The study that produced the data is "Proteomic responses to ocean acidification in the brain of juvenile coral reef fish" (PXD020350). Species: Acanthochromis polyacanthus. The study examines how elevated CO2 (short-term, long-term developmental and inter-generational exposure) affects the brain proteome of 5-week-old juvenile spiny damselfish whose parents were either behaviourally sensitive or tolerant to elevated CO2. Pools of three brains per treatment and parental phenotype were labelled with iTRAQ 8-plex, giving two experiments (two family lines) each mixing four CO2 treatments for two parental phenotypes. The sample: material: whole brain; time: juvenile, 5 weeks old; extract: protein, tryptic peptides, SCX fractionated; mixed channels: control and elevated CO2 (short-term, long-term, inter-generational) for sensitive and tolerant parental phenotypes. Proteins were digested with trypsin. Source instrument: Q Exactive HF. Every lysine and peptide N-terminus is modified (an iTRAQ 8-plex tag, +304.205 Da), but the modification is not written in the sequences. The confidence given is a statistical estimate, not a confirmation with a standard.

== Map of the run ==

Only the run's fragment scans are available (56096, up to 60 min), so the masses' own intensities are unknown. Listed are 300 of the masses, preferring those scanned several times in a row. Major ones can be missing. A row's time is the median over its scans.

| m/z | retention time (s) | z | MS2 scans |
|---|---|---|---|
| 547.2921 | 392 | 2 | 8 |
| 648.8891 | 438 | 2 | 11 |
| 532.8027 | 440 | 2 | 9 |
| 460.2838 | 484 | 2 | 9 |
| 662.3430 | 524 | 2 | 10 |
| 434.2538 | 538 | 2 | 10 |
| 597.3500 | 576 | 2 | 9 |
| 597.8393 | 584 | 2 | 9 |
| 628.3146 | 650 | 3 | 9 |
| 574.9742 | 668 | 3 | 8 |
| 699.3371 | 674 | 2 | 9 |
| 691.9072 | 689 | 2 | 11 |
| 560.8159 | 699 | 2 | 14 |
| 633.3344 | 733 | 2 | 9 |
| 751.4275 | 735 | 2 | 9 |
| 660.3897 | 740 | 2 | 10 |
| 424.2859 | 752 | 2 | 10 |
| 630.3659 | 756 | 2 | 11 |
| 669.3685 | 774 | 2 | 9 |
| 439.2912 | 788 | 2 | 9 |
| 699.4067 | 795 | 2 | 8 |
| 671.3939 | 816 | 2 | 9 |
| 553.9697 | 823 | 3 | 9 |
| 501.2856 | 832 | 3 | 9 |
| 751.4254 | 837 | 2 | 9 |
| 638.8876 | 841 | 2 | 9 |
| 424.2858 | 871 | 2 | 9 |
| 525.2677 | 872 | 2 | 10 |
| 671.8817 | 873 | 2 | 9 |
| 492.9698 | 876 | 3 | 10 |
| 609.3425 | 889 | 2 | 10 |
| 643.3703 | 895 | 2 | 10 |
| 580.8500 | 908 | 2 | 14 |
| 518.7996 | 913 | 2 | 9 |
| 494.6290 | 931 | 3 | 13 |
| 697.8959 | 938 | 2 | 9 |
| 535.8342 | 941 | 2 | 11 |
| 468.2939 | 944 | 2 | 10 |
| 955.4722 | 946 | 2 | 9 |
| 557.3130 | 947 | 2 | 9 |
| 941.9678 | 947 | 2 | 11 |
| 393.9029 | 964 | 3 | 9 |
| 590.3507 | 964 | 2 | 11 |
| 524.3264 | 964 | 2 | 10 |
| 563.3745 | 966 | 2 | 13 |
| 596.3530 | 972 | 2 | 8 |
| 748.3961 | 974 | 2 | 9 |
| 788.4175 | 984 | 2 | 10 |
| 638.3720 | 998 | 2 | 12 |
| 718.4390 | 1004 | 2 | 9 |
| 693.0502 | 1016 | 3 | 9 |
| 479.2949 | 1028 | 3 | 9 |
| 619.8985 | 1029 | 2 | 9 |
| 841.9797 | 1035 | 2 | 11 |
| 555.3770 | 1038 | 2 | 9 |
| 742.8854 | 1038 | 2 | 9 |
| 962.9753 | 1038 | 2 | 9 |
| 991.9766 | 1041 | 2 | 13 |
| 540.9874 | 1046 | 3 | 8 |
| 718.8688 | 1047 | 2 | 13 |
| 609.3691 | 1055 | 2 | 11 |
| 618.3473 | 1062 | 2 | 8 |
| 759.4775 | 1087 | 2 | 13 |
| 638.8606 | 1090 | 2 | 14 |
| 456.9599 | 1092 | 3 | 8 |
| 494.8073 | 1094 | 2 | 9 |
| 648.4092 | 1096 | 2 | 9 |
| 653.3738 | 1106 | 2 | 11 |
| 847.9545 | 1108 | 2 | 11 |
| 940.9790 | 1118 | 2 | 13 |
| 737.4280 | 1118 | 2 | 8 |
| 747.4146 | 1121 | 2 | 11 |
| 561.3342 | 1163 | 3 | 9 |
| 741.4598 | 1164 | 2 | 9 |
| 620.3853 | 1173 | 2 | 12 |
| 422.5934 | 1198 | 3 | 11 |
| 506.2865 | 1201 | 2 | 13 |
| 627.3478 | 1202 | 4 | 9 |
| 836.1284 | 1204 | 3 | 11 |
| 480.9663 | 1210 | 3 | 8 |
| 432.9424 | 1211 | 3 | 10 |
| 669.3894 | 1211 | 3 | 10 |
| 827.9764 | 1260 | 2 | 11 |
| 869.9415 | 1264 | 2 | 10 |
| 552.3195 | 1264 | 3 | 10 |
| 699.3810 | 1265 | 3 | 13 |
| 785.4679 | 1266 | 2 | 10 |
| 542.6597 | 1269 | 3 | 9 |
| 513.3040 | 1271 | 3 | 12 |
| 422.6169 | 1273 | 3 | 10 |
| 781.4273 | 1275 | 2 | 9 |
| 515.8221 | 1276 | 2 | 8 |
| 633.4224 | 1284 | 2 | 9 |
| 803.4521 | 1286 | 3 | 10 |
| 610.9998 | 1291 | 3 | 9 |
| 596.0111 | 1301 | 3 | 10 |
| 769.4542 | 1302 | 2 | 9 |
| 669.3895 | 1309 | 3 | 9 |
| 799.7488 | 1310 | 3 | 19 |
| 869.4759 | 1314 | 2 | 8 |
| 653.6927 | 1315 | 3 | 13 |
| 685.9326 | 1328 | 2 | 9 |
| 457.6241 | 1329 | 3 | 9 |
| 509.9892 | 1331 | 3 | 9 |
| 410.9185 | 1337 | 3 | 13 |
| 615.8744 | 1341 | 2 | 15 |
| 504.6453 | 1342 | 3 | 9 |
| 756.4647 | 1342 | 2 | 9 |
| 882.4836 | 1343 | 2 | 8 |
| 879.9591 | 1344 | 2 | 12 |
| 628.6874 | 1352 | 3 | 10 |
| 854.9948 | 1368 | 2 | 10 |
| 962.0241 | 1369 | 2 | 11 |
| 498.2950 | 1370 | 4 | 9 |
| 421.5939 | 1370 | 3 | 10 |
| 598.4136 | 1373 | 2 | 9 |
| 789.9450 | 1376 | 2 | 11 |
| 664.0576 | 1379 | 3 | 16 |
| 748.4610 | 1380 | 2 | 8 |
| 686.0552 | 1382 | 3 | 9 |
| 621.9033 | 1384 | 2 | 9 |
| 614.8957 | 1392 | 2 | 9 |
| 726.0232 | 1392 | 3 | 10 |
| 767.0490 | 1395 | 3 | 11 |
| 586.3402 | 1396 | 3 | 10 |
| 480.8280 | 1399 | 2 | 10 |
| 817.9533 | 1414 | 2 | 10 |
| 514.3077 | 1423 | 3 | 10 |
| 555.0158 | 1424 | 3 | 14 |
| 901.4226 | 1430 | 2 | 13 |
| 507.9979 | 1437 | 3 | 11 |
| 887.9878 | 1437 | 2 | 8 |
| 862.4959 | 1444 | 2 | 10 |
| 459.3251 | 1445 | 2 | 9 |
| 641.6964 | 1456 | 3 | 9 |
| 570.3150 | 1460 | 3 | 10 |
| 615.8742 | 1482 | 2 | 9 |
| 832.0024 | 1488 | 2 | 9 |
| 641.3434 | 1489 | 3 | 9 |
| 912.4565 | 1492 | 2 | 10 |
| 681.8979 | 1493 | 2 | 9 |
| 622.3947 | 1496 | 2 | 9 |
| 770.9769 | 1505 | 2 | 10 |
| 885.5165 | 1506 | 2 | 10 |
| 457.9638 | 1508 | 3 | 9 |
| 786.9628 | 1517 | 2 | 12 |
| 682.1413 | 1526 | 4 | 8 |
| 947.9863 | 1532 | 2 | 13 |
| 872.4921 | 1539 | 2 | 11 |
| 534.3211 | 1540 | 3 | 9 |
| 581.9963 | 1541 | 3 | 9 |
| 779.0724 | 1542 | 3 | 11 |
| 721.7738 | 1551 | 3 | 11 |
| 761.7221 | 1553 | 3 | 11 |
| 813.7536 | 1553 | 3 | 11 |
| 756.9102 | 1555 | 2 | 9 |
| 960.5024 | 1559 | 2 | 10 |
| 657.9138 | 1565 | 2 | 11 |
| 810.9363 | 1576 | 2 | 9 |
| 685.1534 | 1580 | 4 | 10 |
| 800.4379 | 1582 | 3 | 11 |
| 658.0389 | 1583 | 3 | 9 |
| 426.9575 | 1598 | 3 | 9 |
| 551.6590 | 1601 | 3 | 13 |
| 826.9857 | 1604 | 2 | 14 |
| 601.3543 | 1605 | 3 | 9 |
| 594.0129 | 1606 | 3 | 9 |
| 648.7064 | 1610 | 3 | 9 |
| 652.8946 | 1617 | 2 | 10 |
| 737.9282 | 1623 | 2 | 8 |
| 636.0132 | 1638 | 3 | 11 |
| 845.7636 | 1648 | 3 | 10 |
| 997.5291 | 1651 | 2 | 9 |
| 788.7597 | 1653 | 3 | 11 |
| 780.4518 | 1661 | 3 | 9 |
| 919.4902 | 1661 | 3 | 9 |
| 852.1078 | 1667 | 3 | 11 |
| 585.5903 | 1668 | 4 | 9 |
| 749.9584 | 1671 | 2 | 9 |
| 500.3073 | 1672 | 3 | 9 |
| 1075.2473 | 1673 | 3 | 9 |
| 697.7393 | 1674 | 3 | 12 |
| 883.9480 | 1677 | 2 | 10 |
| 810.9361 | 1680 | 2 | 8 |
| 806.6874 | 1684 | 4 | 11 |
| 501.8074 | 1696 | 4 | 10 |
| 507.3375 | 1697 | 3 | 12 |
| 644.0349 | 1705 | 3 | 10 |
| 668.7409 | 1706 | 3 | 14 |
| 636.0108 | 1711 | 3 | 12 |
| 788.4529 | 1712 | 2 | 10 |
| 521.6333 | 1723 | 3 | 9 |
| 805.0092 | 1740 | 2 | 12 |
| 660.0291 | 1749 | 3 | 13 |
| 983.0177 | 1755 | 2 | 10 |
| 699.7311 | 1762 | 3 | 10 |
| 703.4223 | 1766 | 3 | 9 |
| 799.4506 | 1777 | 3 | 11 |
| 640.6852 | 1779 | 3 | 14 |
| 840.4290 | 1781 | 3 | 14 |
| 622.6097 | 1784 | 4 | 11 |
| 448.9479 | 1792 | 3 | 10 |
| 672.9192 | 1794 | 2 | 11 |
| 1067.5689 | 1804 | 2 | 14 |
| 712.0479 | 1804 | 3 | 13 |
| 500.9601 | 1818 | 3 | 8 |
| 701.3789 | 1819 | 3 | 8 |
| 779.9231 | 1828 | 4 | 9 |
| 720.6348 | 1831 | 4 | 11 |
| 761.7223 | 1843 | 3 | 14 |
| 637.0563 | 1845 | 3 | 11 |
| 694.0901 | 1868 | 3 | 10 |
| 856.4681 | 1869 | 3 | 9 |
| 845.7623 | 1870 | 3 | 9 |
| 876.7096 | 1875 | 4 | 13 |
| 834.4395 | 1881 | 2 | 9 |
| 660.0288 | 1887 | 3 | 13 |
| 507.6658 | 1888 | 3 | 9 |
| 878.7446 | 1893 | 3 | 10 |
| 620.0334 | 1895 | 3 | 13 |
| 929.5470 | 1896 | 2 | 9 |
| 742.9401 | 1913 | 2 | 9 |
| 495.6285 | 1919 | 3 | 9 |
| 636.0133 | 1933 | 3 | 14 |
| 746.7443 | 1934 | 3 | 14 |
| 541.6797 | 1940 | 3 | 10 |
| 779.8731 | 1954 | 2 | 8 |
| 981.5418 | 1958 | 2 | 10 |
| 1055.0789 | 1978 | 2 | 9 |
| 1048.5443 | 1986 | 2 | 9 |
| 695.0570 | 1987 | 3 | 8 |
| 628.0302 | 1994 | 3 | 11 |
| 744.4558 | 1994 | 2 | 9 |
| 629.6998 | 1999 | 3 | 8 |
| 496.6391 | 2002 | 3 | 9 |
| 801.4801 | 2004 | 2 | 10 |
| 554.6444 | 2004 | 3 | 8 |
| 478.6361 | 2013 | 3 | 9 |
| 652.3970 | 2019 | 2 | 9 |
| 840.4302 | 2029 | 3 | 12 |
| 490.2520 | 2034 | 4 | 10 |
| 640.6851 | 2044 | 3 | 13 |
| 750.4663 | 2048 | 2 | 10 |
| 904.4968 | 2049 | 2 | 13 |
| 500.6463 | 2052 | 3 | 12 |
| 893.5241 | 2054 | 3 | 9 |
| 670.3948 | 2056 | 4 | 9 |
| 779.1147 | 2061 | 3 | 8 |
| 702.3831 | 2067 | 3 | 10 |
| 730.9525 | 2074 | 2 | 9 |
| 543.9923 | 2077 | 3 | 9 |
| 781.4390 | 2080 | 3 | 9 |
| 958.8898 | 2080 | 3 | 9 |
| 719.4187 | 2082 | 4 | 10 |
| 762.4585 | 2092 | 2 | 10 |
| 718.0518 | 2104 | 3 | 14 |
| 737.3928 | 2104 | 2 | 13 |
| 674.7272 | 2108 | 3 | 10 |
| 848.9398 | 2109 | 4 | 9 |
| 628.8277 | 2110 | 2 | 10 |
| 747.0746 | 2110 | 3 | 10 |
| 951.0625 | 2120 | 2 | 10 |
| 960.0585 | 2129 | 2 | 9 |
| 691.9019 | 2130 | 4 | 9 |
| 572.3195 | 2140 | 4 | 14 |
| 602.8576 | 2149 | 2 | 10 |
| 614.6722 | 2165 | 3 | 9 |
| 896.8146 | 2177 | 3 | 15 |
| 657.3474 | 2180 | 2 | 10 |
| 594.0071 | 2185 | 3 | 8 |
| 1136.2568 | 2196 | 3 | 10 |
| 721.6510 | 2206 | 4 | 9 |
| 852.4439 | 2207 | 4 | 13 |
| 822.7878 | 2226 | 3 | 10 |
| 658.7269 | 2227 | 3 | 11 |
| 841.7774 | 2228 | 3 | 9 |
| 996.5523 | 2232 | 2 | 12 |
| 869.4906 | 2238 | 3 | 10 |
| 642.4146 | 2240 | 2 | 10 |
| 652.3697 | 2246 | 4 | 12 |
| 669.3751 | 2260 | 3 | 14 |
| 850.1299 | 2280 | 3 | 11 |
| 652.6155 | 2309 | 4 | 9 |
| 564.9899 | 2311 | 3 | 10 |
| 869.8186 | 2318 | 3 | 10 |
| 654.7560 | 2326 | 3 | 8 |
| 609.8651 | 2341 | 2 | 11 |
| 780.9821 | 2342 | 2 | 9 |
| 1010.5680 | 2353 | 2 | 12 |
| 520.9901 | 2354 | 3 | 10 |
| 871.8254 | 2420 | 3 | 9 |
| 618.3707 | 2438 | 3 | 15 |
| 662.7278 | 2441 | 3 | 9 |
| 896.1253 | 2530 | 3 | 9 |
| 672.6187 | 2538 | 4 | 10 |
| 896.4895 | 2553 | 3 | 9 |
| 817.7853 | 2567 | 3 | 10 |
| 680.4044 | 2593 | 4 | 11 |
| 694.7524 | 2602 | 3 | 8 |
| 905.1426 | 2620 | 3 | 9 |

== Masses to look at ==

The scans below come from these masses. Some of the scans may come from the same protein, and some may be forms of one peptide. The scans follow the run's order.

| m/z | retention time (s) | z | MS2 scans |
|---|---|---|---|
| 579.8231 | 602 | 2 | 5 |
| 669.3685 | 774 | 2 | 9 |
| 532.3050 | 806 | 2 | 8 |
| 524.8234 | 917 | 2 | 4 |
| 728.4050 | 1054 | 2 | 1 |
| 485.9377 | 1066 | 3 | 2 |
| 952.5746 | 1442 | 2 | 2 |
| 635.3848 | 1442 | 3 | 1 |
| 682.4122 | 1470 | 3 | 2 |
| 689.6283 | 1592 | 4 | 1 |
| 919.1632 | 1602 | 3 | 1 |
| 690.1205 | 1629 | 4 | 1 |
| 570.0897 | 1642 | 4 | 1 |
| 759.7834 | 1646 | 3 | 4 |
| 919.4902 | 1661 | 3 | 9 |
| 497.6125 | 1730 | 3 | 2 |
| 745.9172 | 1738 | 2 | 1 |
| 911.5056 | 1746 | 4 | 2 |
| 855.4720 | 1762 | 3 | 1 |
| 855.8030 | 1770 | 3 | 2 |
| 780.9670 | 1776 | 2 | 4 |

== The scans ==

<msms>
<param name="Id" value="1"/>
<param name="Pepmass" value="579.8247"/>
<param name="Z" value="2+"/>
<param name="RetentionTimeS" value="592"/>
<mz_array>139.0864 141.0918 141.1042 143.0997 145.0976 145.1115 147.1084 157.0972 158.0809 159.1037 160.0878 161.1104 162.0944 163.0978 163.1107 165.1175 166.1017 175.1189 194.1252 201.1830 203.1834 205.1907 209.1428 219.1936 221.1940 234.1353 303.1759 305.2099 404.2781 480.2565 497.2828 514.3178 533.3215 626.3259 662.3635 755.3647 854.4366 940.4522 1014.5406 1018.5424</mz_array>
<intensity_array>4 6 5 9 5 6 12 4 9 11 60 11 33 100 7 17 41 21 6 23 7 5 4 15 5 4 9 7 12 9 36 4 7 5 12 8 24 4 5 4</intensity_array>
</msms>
Likeliest peptide: VEEPPQR
How sure: 99%
Ion assignments: [(175.1189, "y1"), (303.1759, "y2"), (305.2099, "intact tag"), (404.2781, "b1"), (480.2565, "y4-NH3"), (497.2828, "y4"), (533.3215, "b2"), (626.3259, "y5"), (662.3635, "b3"), (755.3647, "y6")]

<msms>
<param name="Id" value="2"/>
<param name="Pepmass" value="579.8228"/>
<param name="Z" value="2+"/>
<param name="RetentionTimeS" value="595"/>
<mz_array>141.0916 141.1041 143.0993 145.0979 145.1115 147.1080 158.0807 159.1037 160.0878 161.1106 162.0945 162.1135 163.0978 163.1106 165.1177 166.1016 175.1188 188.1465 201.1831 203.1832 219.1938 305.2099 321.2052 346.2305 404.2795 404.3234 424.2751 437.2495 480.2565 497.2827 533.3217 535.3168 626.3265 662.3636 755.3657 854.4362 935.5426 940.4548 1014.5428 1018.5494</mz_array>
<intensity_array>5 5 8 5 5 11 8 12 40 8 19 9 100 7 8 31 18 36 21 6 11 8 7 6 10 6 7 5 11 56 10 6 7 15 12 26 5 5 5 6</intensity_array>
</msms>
Same precursor as scan 1 and at about the same time. Shared peaks include that scan's b1, b2, b3, y1, y4, y5 and y6.
Likeliest peptide: VEEPPQR
How sure: 99%
Ion assignments: [(175.1188, "y1"), (305.2099, "intact tag"), (404.2795, "b1"), (480.2565, "y4-NH3"), (497.2827, "y4"), (533.3217, "b2"), (626.3265, "y5"), (662.3636, "b3"), (755.3657, "y6")]

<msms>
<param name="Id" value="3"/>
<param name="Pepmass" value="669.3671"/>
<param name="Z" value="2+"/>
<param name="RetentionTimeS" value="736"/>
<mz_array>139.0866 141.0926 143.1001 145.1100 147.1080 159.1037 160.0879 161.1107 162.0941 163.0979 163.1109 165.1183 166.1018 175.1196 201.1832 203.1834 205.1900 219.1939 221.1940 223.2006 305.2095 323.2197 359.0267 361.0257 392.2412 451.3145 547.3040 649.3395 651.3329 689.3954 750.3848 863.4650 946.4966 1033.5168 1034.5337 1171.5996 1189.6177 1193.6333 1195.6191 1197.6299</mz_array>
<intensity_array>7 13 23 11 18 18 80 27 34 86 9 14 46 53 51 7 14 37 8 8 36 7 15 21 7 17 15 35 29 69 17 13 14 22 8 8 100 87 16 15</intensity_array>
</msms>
Likeliest peptide: SAADTITQAR
How sure: 99%
Ion assignments: [(175.1196, "y1"), (305.2095, "intact tag"), (392.2412, "b1"), (649.3395, "b4"), (689.3954, "y6"), (750.3848, "b5"), (863.4650, "b6"), (946.4966, "y9")]

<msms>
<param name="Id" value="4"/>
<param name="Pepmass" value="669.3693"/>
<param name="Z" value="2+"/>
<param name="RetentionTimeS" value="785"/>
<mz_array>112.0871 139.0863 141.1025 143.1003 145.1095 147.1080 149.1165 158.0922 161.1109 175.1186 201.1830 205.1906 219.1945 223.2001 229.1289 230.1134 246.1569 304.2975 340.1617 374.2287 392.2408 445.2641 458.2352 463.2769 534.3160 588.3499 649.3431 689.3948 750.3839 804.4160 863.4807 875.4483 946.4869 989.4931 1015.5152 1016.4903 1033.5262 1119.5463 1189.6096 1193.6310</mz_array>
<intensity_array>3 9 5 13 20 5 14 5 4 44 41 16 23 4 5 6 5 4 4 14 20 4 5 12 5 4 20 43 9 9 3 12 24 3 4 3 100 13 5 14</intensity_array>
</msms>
The same precursor as scan 3. Shared peaks include scan 3's b1, b4, b5, b6, y1, y6 and y9.
Likeliest peptide: SAADTITQAR
How sure: 99%
Ion assignments: [(112.0871, "immonium R-NH3"), (158.0922, "y1-NH3"), (175.1186, "y1"), (229.1289, "y2-NH3"), (230.1134, "int(TQ)"), (246.1569, "y2"), (392.2408, "b1"), (445.2641, "b2-H2O"), (458.2352, "y4-NH3"), (463.2769, "b2"), (534.3160, "b3"), (588.3499, "y5"), (649.3431, "b4"), (689.3948, "y6"), (750.3839, "b5"), (804.4160, "y7"), (863.4807, "b6"), (875.4483, "y8"), (946.4869, "y9")]

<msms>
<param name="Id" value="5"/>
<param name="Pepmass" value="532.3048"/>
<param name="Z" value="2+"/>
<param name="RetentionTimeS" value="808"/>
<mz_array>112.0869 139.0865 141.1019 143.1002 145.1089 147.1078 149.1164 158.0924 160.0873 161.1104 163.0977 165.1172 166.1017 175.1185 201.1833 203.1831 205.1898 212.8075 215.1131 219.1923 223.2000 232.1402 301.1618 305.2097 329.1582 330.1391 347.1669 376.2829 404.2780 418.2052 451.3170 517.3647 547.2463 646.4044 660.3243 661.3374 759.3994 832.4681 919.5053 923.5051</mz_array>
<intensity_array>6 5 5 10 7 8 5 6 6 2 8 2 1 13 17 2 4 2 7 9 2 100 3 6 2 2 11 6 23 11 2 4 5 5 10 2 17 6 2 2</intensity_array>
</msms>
Likeliest peptide: VIEAN(deam)GR
How sure: 99%
Ion assignments: [(112.0869, "immonium R-NH3"), (158.0924, "y1-NH3"), (175.1185, "y1"), (215.1131, "y2-NH3"), (232.1402, "y2"), (305.2097, "intact tag"), (329.1582, "y3-H2O"), (330.1391, "y3-NH3"), (347.1669, "y3"), (376.2829, "a1"), (404.2780, "b1"), (418.2052, "y4"), (517.3647, "b2"), (547.2463, "y5"), (646.4044, "b3"), (660.3243, "y6"), (832.4681, "b5")]

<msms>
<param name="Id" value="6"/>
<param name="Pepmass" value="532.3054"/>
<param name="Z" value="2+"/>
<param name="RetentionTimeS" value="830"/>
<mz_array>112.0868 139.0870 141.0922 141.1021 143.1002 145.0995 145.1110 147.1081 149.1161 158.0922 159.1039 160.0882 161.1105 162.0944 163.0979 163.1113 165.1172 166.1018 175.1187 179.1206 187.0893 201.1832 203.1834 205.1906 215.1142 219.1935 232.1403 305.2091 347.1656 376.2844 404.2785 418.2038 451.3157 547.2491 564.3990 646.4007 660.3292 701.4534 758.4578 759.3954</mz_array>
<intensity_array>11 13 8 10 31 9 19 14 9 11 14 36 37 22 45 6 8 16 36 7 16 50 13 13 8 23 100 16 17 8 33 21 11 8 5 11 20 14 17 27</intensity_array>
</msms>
The same precursor as scan 5 and at about the same time. Shared peaks include that scan's b1, b3, y1, y2, y3, y4, y5 and y6.
Likeliest peptide: VIEAN(deam)GR
How sure: 99%
Ion assignments: [(112.0868, "immonium R-NH3"), (158.0922, "y1-NH3"), (175.1187, "y1"), (215.1142, "y2-NH3"), (232.1403, "y2"), (347.1656, "y3"), (376.2844, "a1"), (404.2785, "b1"), (418.2038, "y4"), (547.2491, "y5"), (646.4007, "b3"), (660.3292, "y6")]

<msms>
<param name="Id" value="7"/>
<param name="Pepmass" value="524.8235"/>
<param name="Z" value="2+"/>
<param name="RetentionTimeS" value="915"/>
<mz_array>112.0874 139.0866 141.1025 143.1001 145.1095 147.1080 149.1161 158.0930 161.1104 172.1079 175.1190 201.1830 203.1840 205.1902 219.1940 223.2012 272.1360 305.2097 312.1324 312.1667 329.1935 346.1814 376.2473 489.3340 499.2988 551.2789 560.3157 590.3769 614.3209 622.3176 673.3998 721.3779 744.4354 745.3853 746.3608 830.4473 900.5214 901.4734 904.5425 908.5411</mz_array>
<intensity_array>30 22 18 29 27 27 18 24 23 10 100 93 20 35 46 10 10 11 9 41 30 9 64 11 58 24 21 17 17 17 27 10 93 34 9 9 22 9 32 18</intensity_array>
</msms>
Likeliest peptide: AITLGNR
How sure: 98%
Ion assignments: [(112.0874, "immonium R-NH3"), (158.0930, "y1-NH3"), (175.1190, "y1"), (272.1360, "y2-NH3"), (346.1814, "y3"), (376.2473, "b1"), (489.3340, "b2"), (560.3157, "y5"), (590.3769, "b3"), (673.3998, "y6")]

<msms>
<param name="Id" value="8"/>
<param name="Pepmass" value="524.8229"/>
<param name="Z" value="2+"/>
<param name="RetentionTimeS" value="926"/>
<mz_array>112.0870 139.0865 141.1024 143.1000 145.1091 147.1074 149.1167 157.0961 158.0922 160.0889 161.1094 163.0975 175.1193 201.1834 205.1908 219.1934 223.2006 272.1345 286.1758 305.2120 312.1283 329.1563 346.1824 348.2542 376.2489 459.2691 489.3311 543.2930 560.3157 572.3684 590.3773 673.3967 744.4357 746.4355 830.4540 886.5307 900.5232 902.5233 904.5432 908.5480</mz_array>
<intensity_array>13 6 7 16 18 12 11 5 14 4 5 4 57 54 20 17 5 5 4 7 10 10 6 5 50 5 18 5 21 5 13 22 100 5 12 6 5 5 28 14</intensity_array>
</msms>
Same precursor as scan 7 and at about the same time. Recurring here: scan 7's b1, b2, b3, y1, y3, y5 and y6.
Likeliest peptide: AITLGNR
How sure: 99%
Ion assignments: [(112.0870, "immonium R-NH3"), (158.0922, "y1-NH3"), (175.1193, "y1"), (272.1345, "y2-NH3"), (305.2120, "intact tag"), (329.1563, "y3-NH3"), (346.1824, "y3"), (348.2542, "a1"), (376.2489, "b1"), (459.2691, "y4"), (489.3311, "b2"), (543.2930, "y5-NH3"), (560.3157, "y5"), (572.3684, "b3-H2O"), (590.3773, "b3"), (673.3967, "y6")]

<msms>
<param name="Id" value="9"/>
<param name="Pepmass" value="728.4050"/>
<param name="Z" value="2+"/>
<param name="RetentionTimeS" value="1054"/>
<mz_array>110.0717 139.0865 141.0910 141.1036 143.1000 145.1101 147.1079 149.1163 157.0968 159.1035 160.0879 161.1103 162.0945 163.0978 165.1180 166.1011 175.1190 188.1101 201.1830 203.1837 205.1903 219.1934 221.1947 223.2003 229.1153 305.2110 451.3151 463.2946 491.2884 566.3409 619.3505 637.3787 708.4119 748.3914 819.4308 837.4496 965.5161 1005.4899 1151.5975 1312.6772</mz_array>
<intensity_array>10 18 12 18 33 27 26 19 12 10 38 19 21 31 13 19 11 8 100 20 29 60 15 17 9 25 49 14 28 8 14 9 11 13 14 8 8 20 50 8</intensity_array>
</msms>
Likeliest peptide: WQEAADK
How sure: 99%
Ion assignments: [(305.2110, "intact tag"), (451.3151, "y1"), (463.2946, "a1"), (491.2884, "b1"), (566.3409, "y2"), (619.3505, "b2"), (637.3787, "y3"), (708.4119, "y4"), (748.3914, "b3"), (819.4308, "b4"), (837.4496, "y5"), (965.5161, "y6"), (1005.4899, "b6")]

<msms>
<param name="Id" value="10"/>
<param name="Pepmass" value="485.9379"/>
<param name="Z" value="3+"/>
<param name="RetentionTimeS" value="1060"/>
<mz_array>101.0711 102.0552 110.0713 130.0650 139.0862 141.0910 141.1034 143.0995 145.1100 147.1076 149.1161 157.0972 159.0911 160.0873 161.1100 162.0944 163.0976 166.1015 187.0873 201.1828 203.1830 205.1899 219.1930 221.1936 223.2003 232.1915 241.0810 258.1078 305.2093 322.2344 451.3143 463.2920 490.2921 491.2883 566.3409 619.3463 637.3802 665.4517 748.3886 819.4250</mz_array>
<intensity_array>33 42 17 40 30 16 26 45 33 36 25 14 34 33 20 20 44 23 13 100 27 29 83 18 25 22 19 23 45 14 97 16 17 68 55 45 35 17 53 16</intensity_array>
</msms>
The same neutral mass as scan 9, at another charge and at about the same time. Shared peaks include scan 9's b1, b2, b3, b4, y1, y2 and y3.
Likeliest peptide: WQEAADK
How sure: 99%
Ion assignments: [(101.0711, "immonium Q"), (102.0552, "immonium E"), (159.0911, "immonium W"), (258.1078, "int(AAD)"), (305.2093, "intact tag"), (451.3143, "y1"), (463.2920, "a1"), (491.2883, "b1"), (566.3409, "y2"), (619.3463, "b2"), (637.3802, "y3"), (748.3886, "b3"), (819.4250, "b4")]

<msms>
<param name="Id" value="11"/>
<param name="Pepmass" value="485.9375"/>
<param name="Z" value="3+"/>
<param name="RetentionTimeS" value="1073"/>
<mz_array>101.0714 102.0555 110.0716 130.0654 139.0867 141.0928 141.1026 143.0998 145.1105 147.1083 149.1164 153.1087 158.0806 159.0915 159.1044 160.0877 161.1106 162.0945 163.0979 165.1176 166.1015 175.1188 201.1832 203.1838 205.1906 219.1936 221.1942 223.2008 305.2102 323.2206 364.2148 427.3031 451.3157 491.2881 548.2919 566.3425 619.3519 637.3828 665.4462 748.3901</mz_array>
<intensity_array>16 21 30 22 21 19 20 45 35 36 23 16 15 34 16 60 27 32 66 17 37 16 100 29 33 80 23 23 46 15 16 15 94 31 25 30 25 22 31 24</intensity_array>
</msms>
Same precursor as scan 10 and at about the same time. The peaks in common include that scan's b1, b2, b3, y1, y2 and y3.
Likeliest peptide: WQEAADK
How sure: 99%
Ion assignments: [(101.0714, "immonium Q"), (102.0555, "immonium E"), (159.0915, "immonium W"), (305.2102, "intact tag"), (451.3157, "y1"), (491.2881, "b1"), (566.3425, "y2"), (619.3519, "b2"), (637.3828, "y3"), (748.3901, "b3")]

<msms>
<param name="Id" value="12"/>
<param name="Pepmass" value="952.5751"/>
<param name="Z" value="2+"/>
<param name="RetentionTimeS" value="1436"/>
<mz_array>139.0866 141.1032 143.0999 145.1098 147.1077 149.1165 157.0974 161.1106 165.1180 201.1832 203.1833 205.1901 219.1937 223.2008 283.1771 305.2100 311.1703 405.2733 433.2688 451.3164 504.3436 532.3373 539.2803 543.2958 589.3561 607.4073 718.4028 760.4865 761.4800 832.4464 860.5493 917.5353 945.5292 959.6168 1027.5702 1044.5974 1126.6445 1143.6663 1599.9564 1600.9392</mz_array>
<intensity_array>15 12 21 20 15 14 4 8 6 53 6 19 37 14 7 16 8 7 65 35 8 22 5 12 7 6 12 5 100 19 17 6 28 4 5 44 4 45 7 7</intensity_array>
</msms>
Likeliest peptide: QVGENLVVPGGVK
How sure: 99%
Ion assignments: [(157.0974, "int(VG)"), (305.2100, "intact tag"), (311.1703, "int(VPGG)"), (405.2733, "a1"), (433.2688, "b1"), (451.3164, "y1"), (504.3436, "a2"), (532.3373, "b2"), (589.3561, "b3"), (607.4073, "y3"), (718.4028, "b4"), (761.4800, "y5"), (832.4464, "b5"), (860.5493, "y6"), (917.5353, "a6"), (945.5292, "b6"), (959.6168, "y7"), (1027.5702, "b7-NH3"), (1044.5974, "b7"), (1126.6445, "b8-NH3"), (1143.6663, "b8")]

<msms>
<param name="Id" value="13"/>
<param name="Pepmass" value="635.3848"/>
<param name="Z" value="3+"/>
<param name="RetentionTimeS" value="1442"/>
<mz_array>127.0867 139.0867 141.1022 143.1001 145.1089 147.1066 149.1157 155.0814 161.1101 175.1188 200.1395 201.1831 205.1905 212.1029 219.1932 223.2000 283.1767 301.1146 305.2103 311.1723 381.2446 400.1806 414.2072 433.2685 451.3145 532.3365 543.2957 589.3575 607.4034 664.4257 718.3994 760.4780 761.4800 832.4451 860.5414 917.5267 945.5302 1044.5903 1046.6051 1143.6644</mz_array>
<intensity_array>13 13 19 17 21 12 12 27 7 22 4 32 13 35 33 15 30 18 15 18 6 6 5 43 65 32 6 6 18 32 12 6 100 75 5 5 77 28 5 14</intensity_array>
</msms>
The same neutral mass as scan 12, at another charge and at about the same time. The peaks in common include scan 12's b5, b6, b7, b8, y1, y3, y5 and y6.
Likeliest peptide: QVGENLVVPGGVK
How sure: 99%
Ion assignments: [(127.0867, "int(PG-CO)"), (155.0814, "int(PG)"), (212.1029, "int(PGG)"), (301.1146, "int(GEN)"), (305.2103, "intact tag"), (311.1723, "int(VPGG)"), (381.2446, "y5^2+"), (400.1806, "int(VGEN)"), (433.2685, "b1"), (451.3145, "y1"), (532.3365, "b2"), (589.3575, "b3"), (607.4034, "y3"), (664.4257, "y4"), (718.3994, "b4"), (761.4800, "y5"), (832.4451, "b5"), (860.5414, "y6"), (917.5267, "a6"), (945.5302, "b6"), (1044.5903, "b7"), (1143.6644, "b8")]

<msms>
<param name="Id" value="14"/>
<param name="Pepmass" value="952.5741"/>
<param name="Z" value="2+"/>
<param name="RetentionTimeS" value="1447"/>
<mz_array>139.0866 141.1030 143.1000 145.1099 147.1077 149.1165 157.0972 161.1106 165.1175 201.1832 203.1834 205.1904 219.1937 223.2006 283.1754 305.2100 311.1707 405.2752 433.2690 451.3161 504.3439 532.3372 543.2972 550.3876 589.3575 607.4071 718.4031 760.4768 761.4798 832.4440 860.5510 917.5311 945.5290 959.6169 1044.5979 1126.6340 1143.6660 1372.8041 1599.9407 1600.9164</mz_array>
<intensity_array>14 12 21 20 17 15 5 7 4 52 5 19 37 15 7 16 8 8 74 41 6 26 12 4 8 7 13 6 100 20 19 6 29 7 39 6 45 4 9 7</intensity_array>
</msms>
The same neutral mass as scan 13, at another charge and at about the same time. Shared peaks include scan 13's b5, b6, b7, b8, y1, y3, y5 and y6.
Likeliest peptide: QVGENLVVPGGVK
How sure: 99%
Ion assignments: [(157.0972, "int(VG)"), (305.2100, "intact tag"), (311.1707, "int(VPGG)"), (405.2752, "a1"), (433.2690, "b1"), (451.3161, "y1"), (504.3439, "a2"), (532.3372, "b2"), (550.3876, "y2"), (589.3575, "b3"), (607.4071, "y3"), (718.4031, "b4"), (761.4798, "y5"), (832.4440, "b5"), (860.5510, "y6"), (917.5311, "a6"), (945.5290, "b6"), (959.6169, "y7"), (1044.5979, "b7"), (1126.6340, "b8-NH3"), (1143.6660, "b8"), (1372.8041, "y11")]

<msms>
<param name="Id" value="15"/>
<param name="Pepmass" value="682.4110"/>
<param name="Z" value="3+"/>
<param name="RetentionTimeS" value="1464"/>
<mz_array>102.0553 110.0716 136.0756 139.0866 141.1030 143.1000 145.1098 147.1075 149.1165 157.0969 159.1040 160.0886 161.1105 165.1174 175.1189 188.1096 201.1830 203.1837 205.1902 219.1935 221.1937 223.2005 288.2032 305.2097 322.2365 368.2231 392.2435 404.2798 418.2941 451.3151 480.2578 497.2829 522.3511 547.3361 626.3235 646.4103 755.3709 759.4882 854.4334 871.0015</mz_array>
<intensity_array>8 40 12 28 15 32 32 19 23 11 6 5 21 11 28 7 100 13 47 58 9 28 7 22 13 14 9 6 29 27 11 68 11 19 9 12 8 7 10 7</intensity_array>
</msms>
Relative to scan 1, this peptide measures about 886.58 Da heavier. Recurring here: scan 1's y1, y4, y5 and y6.
Likeliest peptide: LEVLKVEEPPQR
How sure: 99%
Ion assignments: [(102.0553, "immonium E"), (175.1189, "y1"), (305.2097, "intact tag"), (418.2941, "b1"), (480.2578, "y4-NH3"), (497.2829, "y4"), (547.3361, "b2"), (626.3235, "y5"), (646.4103, "b3"), (755.3709, "y6"), (759.4882, "b4"), (854.4334, "y7")]

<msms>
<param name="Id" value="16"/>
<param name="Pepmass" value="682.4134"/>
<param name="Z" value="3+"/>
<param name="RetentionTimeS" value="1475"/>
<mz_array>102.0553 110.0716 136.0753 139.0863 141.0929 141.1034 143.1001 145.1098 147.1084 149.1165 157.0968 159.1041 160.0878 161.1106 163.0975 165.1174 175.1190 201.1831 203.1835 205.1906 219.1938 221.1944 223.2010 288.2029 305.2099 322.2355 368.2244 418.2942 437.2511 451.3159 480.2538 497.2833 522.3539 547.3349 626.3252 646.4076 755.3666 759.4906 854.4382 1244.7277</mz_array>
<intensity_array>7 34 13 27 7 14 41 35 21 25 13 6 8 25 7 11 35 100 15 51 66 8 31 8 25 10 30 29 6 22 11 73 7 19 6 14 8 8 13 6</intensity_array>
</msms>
Same precursor as scan 15 and at about the same time. Recurring here: scan 15's b2, b3, b4, y1, y4, y5, y6 and y7.
Likeliest peptide: LEVLKVEEPPQR
How sure: 99%
Ion assignments: [(102.0553, "immonium E"), (175.1190, "y1"), (305.2099, "intact tag"), (418.2942, "b1"), (480.2538, "y4-NH3"), (497.2833, "y4"), (547.3349, "b2"), (626.3252, "y5"), (646.4076, "b3"), (755.3666, "y6"), (759.4906, "b4"), (854.4382, "y7")]

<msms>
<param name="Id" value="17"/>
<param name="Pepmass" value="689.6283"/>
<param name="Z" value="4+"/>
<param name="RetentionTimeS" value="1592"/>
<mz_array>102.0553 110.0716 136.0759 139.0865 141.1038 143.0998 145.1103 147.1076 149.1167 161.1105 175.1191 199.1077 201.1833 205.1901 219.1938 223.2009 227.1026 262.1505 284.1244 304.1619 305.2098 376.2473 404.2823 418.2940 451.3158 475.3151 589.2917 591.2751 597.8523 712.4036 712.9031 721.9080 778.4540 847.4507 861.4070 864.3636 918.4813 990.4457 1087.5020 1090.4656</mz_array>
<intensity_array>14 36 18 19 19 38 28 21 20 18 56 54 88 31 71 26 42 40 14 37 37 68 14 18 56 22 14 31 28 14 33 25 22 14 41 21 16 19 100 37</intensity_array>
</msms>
Likeliest peptide: AVGKDDFTLIPEGTNGVEER
How sure: 90%
Ion assignments: [(102.0553, "immonium E"), (175.1191, "y1"), (284.1244, "int(PEG)"), (304.1619, "y2"), (376.2473, "b1"), (475.3151, "b2"), (589.2917, "y5"), (597.8523, "b6^2+"), (712.9031, "b8-H2O^2+"), (721.9080, "b8^2+"), (778.4540, "b9^2+"), (861.4070, "y8"), (990.4457, "y9"), (1087.5020, "y10")]

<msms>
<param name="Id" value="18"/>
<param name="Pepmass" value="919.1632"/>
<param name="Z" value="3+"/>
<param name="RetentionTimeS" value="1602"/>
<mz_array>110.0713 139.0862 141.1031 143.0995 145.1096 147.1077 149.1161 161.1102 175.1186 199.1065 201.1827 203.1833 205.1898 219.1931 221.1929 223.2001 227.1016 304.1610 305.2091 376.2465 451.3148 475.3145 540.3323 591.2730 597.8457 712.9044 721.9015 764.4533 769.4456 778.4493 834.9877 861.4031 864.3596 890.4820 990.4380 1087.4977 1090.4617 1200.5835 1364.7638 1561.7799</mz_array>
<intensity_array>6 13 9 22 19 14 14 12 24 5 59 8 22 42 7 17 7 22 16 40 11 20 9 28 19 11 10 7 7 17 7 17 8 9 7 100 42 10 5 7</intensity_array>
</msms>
Same neutral mass as scan 17, at another charge and at about the same time. Shared peaks include scan 17's b6^2+, b8^2+, b9^2+, y1, y2, y8, y9 and y10.
Likeliest peptide: AVGKDDFTLIPEGTNGVEER
How sure: 99%
Ion assignments: [(175.1186, "y1"), (199.1065, "int(PE-CO)"), (227.1016, "int(PE)"), (304.1610, "y2"), (305.2091, "intact tag"), (376.2465, "b1"), (475.3145, "b2"), (540.3323, "b5^2+"), (597.8457, "b6^2+"), (712.9044, "b8-H2O^2+"), (721.9015, "b8^2+"), (769.4456, "b9-H2O^2+"), (778.4493, "b9^2+"), (834.9877, "b10^2+"), (861.4031, "y8"), (990.4380, "y9"), (1087.4977, "y10"), (1200.5835, "y11"), (1561.7799, "y14")]

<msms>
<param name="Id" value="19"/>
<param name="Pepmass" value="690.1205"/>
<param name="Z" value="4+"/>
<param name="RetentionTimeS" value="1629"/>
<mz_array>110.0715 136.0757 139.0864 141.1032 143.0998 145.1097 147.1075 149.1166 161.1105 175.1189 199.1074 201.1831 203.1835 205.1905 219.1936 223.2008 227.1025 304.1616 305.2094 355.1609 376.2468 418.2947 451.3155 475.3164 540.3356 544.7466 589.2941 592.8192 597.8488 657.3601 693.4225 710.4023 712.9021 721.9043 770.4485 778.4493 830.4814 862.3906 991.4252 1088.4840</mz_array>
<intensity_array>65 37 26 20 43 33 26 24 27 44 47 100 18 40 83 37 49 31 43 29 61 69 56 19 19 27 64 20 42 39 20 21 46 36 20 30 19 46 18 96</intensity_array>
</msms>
Likeliest peptide: AVGKDDFTLIPEGTN(deam)GVEER as its M+1 isotope
How sure: 90%
Ion assignments: [(175.1189, "y1"), (304.1616, "y2"), (305.2094, "intact tag"), (376.2468, "b1"), (475.3164, "b2"), (540.3356, "b5^2+"), (544.7466, "y10^2+"), (589.2941, "y5"), (597.8488, "b6^2+"), (712.9021, "b8-H2O^2+"), (721.9043, "b8^2+"), (778.4493, "b9^2+"), (862.3906, "y8"), (991.4252, "y9"), (1088.4840, "y10")]

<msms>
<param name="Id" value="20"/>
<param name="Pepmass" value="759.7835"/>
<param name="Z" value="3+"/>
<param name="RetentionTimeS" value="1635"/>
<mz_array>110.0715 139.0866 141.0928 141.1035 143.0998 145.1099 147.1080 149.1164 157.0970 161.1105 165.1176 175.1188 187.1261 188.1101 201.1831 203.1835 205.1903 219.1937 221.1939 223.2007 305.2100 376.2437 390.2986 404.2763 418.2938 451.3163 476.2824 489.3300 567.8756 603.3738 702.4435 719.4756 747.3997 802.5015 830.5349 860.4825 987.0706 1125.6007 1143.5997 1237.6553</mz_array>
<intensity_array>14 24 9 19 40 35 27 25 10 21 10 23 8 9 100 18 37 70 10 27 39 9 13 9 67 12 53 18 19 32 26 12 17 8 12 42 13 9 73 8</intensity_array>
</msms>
Likeliest peptide: IANVKPADLGVDLTSR
How sure: 99%
Ion assignments: [(175.1188, "y1"), (305.2100, "intact tag"), (390.2986, "a1"), (418.2938, "b1"), (476.2824, "y4"), (489.3300, "b2"), (567.8756, "b5^2+"), (603.3738, "b3"), (702.4435, "b4"), (747.3997, "y7"), (860.4825, "y8"), (1143.5997, "y11")]

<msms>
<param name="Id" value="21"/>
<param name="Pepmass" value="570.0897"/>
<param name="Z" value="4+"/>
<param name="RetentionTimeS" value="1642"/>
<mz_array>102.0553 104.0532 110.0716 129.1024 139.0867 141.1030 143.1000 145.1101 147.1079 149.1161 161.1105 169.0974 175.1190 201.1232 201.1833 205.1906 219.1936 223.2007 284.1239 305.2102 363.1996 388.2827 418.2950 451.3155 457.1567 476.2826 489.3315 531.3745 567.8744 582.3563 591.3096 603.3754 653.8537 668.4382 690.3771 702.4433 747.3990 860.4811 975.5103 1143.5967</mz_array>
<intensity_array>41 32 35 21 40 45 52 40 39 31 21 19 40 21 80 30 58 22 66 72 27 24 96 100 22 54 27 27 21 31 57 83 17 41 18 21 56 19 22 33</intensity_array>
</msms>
Same neutral mass as scan 20, at another charge and at about the same time. The peaks in common include that scan's b3, b4, b5^2+, y1, y4, y7, y8 and y11.
Likeliest peptide: IANVKPADLGVDLTSR
How sure: 99%
Ion assignments: [(175.1190, "y1"), (284.1239, "int(PAD)"), (305.2102, "intact tag"), (363.1996, "y3"), (418.2950, "b1"), (476.2826, "y4"), (489.3315, "b2"), (567.8744, "b5^2+"), (591.3096, "y5"), (603.3754, "b3"), (690.3771, "y6"), (702.4433, "b4"), (747.3990, "y7"), (860.4811, "y8"), (975.5103, "y9"), (1143.5967, "y11")]

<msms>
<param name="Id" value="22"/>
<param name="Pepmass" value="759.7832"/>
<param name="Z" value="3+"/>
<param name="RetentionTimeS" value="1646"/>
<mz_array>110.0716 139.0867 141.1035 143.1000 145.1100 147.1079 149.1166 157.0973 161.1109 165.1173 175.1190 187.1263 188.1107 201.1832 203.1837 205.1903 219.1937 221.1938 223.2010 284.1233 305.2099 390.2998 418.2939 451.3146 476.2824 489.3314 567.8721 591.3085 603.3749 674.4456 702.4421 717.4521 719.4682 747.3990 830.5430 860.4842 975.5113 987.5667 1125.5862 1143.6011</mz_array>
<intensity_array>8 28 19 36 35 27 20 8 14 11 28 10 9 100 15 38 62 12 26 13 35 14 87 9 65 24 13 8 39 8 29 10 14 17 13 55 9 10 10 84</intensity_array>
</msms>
Same precursor as scan 20 and at about the same time. Recurring here: that scan's b3, b4, b5^2+, y1, y4, y7, y8 and y11.
Likeliest peptide: IANVKPADLGVDLTSR
How sure: 99%
Ion assignments: [(157.0973, "int(GV)"), (175.1190, "y1"), (284.1233, "int(PAD)"), (305.2099, "intact tag"), (390.2998, "a1"), (418.2939, "b1"), (476.2824, "y4"), (489.3314, "b2"), (567.8721, "b5^2+"), (591.3085, "y5"), (603.3749, "b3"), (674.4456, "a4"), (702.4421, "b4"), (717.4521, "int(ANVK)"), (747.3990, "y7"), (860.4842, "y8"), (975.5113, "y9"), (1125.5862, "y11-H2O"), (1143.6011, "y11")]

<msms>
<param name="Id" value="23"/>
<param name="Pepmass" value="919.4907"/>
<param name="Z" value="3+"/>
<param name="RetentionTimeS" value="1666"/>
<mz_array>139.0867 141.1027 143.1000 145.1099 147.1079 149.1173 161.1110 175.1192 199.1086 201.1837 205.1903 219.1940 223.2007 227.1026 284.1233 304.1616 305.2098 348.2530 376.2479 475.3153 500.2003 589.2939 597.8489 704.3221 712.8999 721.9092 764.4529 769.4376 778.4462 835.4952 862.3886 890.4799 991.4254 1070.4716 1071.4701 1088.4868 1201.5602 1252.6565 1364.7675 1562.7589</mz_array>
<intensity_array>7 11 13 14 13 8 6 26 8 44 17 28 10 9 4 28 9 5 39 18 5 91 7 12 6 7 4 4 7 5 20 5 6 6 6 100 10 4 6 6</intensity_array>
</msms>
Against scan 17, this peptide measures about 0.97 Da heavier. Shared peaks include scan 17's b1, b2, b6^2+, b8^2+, b9^2+, y1, y2 and y5. Shifted by that mass: that scan's y8 to 862.3886, y9 to 991.4254, y10 to 1088.4868.
Likeliest peptide: AVGKDDFTLIPEGTN(deam)GVEER
How sure: 99%
Ion assignments: [(175.1192, "y1"), (199.1086, "int(PE-CO)"), (227.1026, "int(PE)"), (284.1233, "int(PEG)"), (304.1616, "y2"), (305.2098, "intact tag"), (348.2530, "a1"), (376.2479, "b1"), (475.3153, "b2"), (500.2003, "int(PEGTN(deam))"), (589.2939, "y5"), (597.8489, "b6^2+"), (704.3221, "y6"), (712.8999, "b8-H2O^2+"), (721.9092, "b8^2+"), (769.4376, "b9-H2O^2+"), (778.4462, "b9^2+"), (862.3886, "y8"), (991.4254, "y9"), (1070.4716, "y10-H2O"), (1071.4701, "y10-NH3"), (1088.4868, "y10"), (1201.5602, "y11"), (1562.7589, "y14")]

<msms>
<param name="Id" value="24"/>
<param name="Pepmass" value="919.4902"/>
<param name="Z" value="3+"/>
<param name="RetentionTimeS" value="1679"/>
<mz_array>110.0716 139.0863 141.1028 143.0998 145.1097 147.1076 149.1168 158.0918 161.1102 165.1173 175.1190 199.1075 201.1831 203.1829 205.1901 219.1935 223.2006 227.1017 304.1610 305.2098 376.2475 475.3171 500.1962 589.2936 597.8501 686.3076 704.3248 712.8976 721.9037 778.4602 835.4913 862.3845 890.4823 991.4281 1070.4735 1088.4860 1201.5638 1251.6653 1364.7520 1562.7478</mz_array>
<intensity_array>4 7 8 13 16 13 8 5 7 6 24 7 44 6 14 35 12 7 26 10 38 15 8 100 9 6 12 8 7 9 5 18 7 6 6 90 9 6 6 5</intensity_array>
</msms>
The same precursor as scan 23 and at about the same time. Recurring here: scan 23's y2, y5, y6, y8, y9, y10, y11 and y14.
Likeliest peptide: AVGKDDFTLIPEGTN(deam)GVEER
How sure: 98%
Ion assignments: [(158.0918, "y1-NH3"), (175.1190, "y1"), (199.1075, "int(PE-CO)"), (227.1017, "int(PE)"), (304.1610, "y2"), (305.2098, "intact tag"), (376.2475, "b1"), (475.3171, "b2"), (500.1962, "int(PEGTN(deam))"), (589.2936, "y5"), (597.8501, "b6^2+"), (686.3076, "y6-H2O"), (704.3248, "y6"), (712.8976, "b8-H2O^2+"), (721.9037, "b8^2+"), (778.4602, "b9^2+"), (862.3845, "y8"), (991.4281, "y9"), (1070.4735, "y10-H2O"), (1088.4860, "y10"), (1201.5638, "y11"), (1562.7478, "y14")]

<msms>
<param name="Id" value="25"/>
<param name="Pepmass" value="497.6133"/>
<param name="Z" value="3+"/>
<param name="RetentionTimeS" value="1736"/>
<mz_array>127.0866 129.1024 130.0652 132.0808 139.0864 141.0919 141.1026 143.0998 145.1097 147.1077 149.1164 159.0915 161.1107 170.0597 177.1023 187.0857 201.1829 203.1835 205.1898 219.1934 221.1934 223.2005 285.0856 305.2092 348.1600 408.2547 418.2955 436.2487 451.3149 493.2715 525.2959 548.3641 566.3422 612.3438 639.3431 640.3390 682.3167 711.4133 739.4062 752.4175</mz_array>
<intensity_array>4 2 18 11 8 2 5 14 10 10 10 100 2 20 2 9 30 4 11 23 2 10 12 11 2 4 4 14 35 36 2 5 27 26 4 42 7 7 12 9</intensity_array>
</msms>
Likeliest peptide: MGFVWDK
How sure: 99%
Ion assignments: [(159.0915, "immonium W"), (305.2092, "intact tag"), (408.2547, "a1"), (436.2487, "b1"), (451.3149, "y1"), (493.2715, "b2"), (566.3422, "y2"), (612.3438, "a3"), (640.3390, "b3"), (711.4133, "a4"), (739.4062, "b4"), (752.4175, "y3")]

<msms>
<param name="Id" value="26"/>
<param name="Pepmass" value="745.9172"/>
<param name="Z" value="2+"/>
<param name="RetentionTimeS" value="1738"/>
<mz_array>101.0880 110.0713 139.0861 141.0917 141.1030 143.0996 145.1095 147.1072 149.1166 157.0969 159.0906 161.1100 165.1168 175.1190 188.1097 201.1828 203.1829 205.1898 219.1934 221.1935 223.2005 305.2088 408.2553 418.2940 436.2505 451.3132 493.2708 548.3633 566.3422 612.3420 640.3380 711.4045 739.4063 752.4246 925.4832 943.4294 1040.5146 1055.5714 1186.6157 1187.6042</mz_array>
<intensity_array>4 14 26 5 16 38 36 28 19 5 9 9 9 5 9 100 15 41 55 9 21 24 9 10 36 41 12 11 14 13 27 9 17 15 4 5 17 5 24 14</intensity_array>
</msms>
The same neutral mass as scan 25, in a different charge state and at about the same time. Recurring here: scan 25's b1, b2, b3, b4, y1, y2 and y3.
Likeliest peptide: MGFVWDK
How sure: 99%
Ion assignments: [(159.0906, "immonium W"), (305.2088, "intact tag"), (408.2553, "a1"), (436.2505, "b1"), (451.3132, "y1"), (493.2708, "b2"), (566.3422, "y2"), (612.3420, "a3"), (640.3380, "b3"), (739.4063, "b4"), (752.4246, "y3"), (925.4832, "b5"), (1040.5146, "b6"), (1055.5714, "y6")]

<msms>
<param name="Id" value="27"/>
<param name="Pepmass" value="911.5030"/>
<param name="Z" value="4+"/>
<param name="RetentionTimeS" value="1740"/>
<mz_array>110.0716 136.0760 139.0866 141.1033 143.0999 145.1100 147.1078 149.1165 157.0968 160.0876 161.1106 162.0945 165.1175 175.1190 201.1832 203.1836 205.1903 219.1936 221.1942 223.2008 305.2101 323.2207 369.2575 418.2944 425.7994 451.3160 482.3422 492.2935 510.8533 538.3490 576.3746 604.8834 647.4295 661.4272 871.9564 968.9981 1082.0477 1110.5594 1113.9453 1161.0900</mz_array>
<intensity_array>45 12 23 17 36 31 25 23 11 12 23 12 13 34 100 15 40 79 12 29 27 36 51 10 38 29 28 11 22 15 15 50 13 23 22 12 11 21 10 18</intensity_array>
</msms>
Likeliest peptide: KILGMGITGPEGHPLSRPEELEAEAVFR as its M+1 isotope
How sure: 90%
Ion assignments: [(110.0716, "immonium H"), (175.1190, "y1"), (305.2101, "intact tag"), (369.2575, "b1^2+"), (425.7994, "b2^2+"), (482.3422, "b3^2+"), (492.2935, "y4"), (510.8533, "b4^2+"), (576.3746, "b5^2+"), (604.8834, "b6^2+"), (661.4272, "b7^2+"), (871.9564, "y15^2+"), (968.9981, "y17^2+"), (1082.0477, "y19^2+"), (1110.5594, "y20^2+"), (1161.0900, "y21^2+")]

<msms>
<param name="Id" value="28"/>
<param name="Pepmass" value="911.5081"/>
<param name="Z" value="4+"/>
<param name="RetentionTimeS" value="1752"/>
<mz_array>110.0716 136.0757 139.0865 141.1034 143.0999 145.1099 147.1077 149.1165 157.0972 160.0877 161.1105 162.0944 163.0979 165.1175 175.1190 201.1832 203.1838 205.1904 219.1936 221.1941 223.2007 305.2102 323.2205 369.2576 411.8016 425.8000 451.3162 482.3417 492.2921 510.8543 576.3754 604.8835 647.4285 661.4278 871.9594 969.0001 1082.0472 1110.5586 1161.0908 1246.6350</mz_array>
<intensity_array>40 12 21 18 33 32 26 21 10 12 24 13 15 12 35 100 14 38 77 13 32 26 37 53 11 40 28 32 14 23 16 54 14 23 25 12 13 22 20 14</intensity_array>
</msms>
Likeliest peptide: KILGMGITGPEGHPLSRPEELEAEAVFR as its M+1 isotope
How sure: 90%
Ion assignments: [(110.0716, "immonium H"), (175.1190, "y1"), (305.2102, "intact tag"), (369.2576, "b1^2+"), (425.8000, "b2^2+"), (482.3417, "b3^2+"), (492.2921, "y4"), (510.8543, "b4^2+"), (576.3754, "b5^2+"), (604.8835, "b6^2+"), (661.4278, "b7^2+"), (871.9594, "y15^2+"), (969.0001, "y17^2+"), (1082.0472, "y19^2+"), (1110.5586, "y20^2+"), (1161.0908, "y21^2+")]

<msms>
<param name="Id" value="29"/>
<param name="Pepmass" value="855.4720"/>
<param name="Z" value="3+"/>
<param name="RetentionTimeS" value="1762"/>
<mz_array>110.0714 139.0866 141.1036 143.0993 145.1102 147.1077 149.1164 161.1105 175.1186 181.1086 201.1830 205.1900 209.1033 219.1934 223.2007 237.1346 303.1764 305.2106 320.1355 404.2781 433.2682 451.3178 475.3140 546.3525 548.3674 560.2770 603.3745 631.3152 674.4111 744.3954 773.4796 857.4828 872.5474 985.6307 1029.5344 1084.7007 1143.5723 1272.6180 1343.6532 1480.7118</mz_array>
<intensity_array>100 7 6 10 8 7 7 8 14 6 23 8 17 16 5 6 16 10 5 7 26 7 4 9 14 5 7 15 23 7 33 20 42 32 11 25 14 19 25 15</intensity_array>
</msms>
Likeliest peptide: QLGAVVLVHAENGDLIAQEQR
How sure: 99%
Ion assignments: [(110.0714, "immonium H"), (175.1186, "y1"), (181.1086, "int(HA-CO)"), (209.1033, "int(HA)"), (237.1346, "int(VH)"), (303.1764, "y2"), (305.2106, "intact tag"), (433.2682, "b1"), (546.3525, "b2"), (560.2770, "y4"), (603.3745, "b3"), (631.3152, "y5"), (674.4111, "b4"), (744.3954, "y6"), (773.4796, "b5"), (857.4828, "y7"), (872.5474, "b6"), (985.6307, "b7"), (1029.5344, "y9"), (1084.7007, "b8"), (1143.5723, "y10"), (1272.6180, "y11"), (1343.6532, "y12"), (1480.7118, "y13")]

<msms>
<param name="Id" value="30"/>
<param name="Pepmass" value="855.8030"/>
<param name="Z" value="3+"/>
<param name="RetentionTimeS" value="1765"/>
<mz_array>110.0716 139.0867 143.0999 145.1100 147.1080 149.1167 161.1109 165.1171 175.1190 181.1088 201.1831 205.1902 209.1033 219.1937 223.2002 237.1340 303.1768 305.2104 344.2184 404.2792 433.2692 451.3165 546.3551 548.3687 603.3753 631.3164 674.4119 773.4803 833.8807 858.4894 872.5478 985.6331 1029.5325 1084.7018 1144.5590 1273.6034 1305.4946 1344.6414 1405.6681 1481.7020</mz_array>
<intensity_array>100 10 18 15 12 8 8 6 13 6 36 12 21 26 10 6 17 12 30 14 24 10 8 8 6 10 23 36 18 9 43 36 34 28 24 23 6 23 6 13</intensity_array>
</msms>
Relative to scan 29, the neutral mass is about 0.99 Da heavier. The peaks in common include that scan's b5, b6, b7, b8, y1, y2, y5 and y9. Moved by the same mass: that scan's y10 to 1144.5590, y11 to 1273.6034, y12 to 1344.6414, y13 to 1481.7020.
Likeliest peptide: QLGAVVLVHAEN(deam)GDLIAQEQR
How sure: 99%
Ion assignments: [(110.0716, "immonium H"), (175.1190, "y1"), (181.1088, "int(HA-CO)"), (209.1033, "int(HA)"), (237.1340, "int(VH)"), (303.1768, "y2"), (305.2104, "intact tag"), (433.2692, "b1"), (546.3551, "b2"), (603.3753, "b3"), (631.3164, "y5"), (674.4119, "b4"), (773.4803, "b5"), (872.5478, "b6"), (985.6331, "b7"), (1029.5325, "y9"), (1084.7018, "b8"), (1144.5590, "y10"), (1273.6034, "y11"), (1344.6414, "y12"), (1481.7020, "y13")]

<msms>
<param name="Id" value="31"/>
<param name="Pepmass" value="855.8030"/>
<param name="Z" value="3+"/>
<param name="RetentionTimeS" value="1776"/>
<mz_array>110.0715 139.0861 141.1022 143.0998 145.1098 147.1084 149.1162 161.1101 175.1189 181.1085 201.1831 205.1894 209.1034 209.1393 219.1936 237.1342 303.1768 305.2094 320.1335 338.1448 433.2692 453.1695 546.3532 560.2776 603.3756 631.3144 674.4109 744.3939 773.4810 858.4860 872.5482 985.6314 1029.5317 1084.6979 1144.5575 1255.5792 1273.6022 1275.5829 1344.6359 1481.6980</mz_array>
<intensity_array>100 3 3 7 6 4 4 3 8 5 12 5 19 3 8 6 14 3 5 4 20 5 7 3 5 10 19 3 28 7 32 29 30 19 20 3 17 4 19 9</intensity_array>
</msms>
Same precursor as scan 30 and at about the same time. The peaks in common include that scan's y1, y2, y5, y9, y10, y11, y12 and y13.
Likeliest peptide: QLGAVVLVHAEN(deam)GDLIAQEQR
How sure: 99%
Ion assignments: [(110.0715, "immonium H"), (175.1189, "y1"), (181.1085, "int(HA-CO)"), (209.1034, "int(HA)"), (209.1393, "int(VH-CO)"), (237.1342, "int(VH)"), (303.1768, "y2"), (305.2094, "intact tag"), (320.1335, "int(HAE-H2O)"), (338.1448, "int(HAE)"), (433.2692, "b1"), (453.1695, "int(HAEN(deam))"), (546.3532, "b2"), (560.2776, "y4"), (603.3756, "b3"), (631.3144, "y5"), (674.4109, "b4"), (744.3939, "y6"), (773.4810, "b5"), (872.5482, "b6"), (985.6314, "b7"), (1029.5317, "y9"), (1084.6979, "b8"), (1144.5575, "y10"), (1255.5792, "y11-H2O"), (1273.6022, "y11"), (1344.6359, "y12"), (1481.6980, "y13")]

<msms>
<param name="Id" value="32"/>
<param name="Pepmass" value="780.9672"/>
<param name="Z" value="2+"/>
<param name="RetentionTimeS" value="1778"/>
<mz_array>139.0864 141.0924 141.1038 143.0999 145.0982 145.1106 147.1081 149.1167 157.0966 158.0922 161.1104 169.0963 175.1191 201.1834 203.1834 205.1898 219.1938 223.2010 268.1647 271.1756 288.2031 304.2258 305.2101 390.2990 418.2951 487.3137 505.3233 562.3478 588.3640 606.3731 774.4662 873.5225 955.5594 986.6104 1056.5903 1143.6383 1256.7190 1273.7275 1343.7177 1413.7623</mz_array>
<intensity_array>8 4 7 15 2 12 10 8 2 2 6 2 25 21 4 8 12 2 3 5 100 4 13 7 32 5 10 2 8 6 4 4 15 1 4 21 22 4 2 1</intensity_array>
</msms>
Likeliest peptide: ISTPAVLTADLR
How sure: 99%
Ion assignments: [(158.0922, "y1-NH3"), (169.0963, "int(PA)"), (175.1191, "y1"), (268.1647, "int(PAV)"), (271.1756, "y2-NH3"), (288.2031, "y2"), (305.2101, "intact tag"), (390.2990, "a1"), (418.2951, "b1"), (487.3137, "b2-H2O"), (505.3233, "b2"), (588.3640, "b3-H2O"), (606.3731, "b3"), (774.4662, "b5"), (873.5225, "b6"), (955.5594, "y9"), (986.6104, "b7"), (1056.5903, "y10"), (1143.6383, "y11"), (1273.7275, "b10")]

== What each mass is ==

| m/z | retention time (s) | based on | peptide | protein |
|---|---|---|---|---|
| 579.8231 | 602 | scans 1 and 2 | VEEPPQR | Electron transfer flavoprotein subunit beta (A0A3Q1FQW4) |
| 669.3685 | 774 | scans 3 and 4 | SAADTITQAR | Dihydropyrimidinase-related protein 1 (A0A3Q1FPB6) |
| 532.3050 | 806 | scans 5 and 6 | VIEAN(deam)GR | Dihydropyrimidinase-related protein 1 (A0A3Q1FPB6) |
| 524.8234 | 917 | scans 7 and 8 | AITLGNR | Dihydropyrimidinase-related protein 1 (A0A3Q1FPB6) |
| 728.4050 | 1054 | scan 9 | WQEAADK | Dihydropyrimidinase-related protein 1 (A0A3Q1FPB6) |
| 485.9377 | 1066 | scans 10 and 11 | WQEAADK | Dihydropyrimidinase-related protein 1 (A0A3Q1FPB6) |
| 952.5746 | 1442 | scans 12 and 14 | QVGENLVVPGGVK | Dihydropyrimidinase-related protein 1 (A0A3Q1FPB6) |
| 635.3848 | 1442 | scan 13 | QVGENLVVPGGVK | Dihydropyrimidinase-related protein 1 (A0A3Q1FPB6) |
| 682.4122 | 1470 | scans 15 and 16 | LEVLKVEEPPQR | Electron transfer flavoprotein subunit beta (A0A3Q1FQW4) |
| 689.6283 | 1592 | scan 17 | AVGKDDFTLIPEGTNGVEER | Dihydropyrimidinase-related protein 1 (A0A3Q1FPB6) |
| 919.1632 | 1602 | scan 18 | AVGKDDFTLIPEGTNGVEER | Dihydropyrimidinase-related protein 1 (A0A3Q1FPB6) |
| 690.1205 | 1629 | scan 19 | AVGKDDFTLIPEGTN(deam)GVEER as its M+1 isotope | Dihydropyrimidinase-related protein 1 (A0A3Q1FPB6) |
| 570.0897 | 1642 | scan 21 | IANVKPADLGVDLTSR | Electron transfer flavoprotein subunit beta (A0A3Q1FQW4) |
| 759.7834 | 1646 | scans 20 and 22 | IANVKPADLGVDLTSR | Electron transfer flavoprotein subunit beta (A0A3Q1FQW4) |
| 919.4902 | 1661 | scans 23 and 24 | AVGKDDFTLIPEGTN(deam)GVEER | Dihydropyrimidinase-related protein 1 (A0A3Q1FPB6) |
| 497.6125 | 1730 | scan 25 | MGFVWDK | Dihydropyrimidinase-related protein 1 (A0A3Q1FPB6) |
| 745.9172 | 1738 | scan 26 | MGFVWDK | Dihydropyrimidinase-related protein 1 (A0A3Q1FPB6) |
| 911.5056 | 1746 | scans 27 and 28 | KILGMGITGPEGHPLSRPEELEAEAVFR as its M+1 isotope | Dihydropyrimidinase-related protein 1 (A0A3Q1FPB6) |
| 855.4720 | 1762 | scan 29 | QLGAVVLVHAENGDLIAQEQR | Dihydropyrimidinase-related protein 1 (A0A3Q1FPB6) |
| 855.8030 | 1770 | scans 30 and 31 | QLGAVVLVHAEN(deam)GDLIAQEQR | Dihydropyrimidinase-related protein 1 (A0A3Q1FPB6) |
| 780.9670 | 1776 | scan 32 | ISTPAVLTADLR | Electron transfer flavoprotein subunit beta (A0A3Q1FQW4) |

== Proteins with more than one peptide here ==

- Scans 1, 2, 15, 16, 20, 21, 22 and 32: 4 peptides of Electron transfer flavoprotein subunit beta (A0A3Q1FQW4). These scans cover residues 174-185 and 205-232 of its 254 residues.
- Scans 3, 4, 5, 6, 7, 8, 9, 10, 11, 12, 13, 14, 17, 18, 19, 23, 24, 25, 26, 27, 28, 29, 30 and 31: 9 peptides of Dihydropyrimidinase-related protein 1 (A0A3Q1FPB6). These scans cover residues 148-167, 227-233, 294-349, 363-372 and 446-472 of its 676 residues.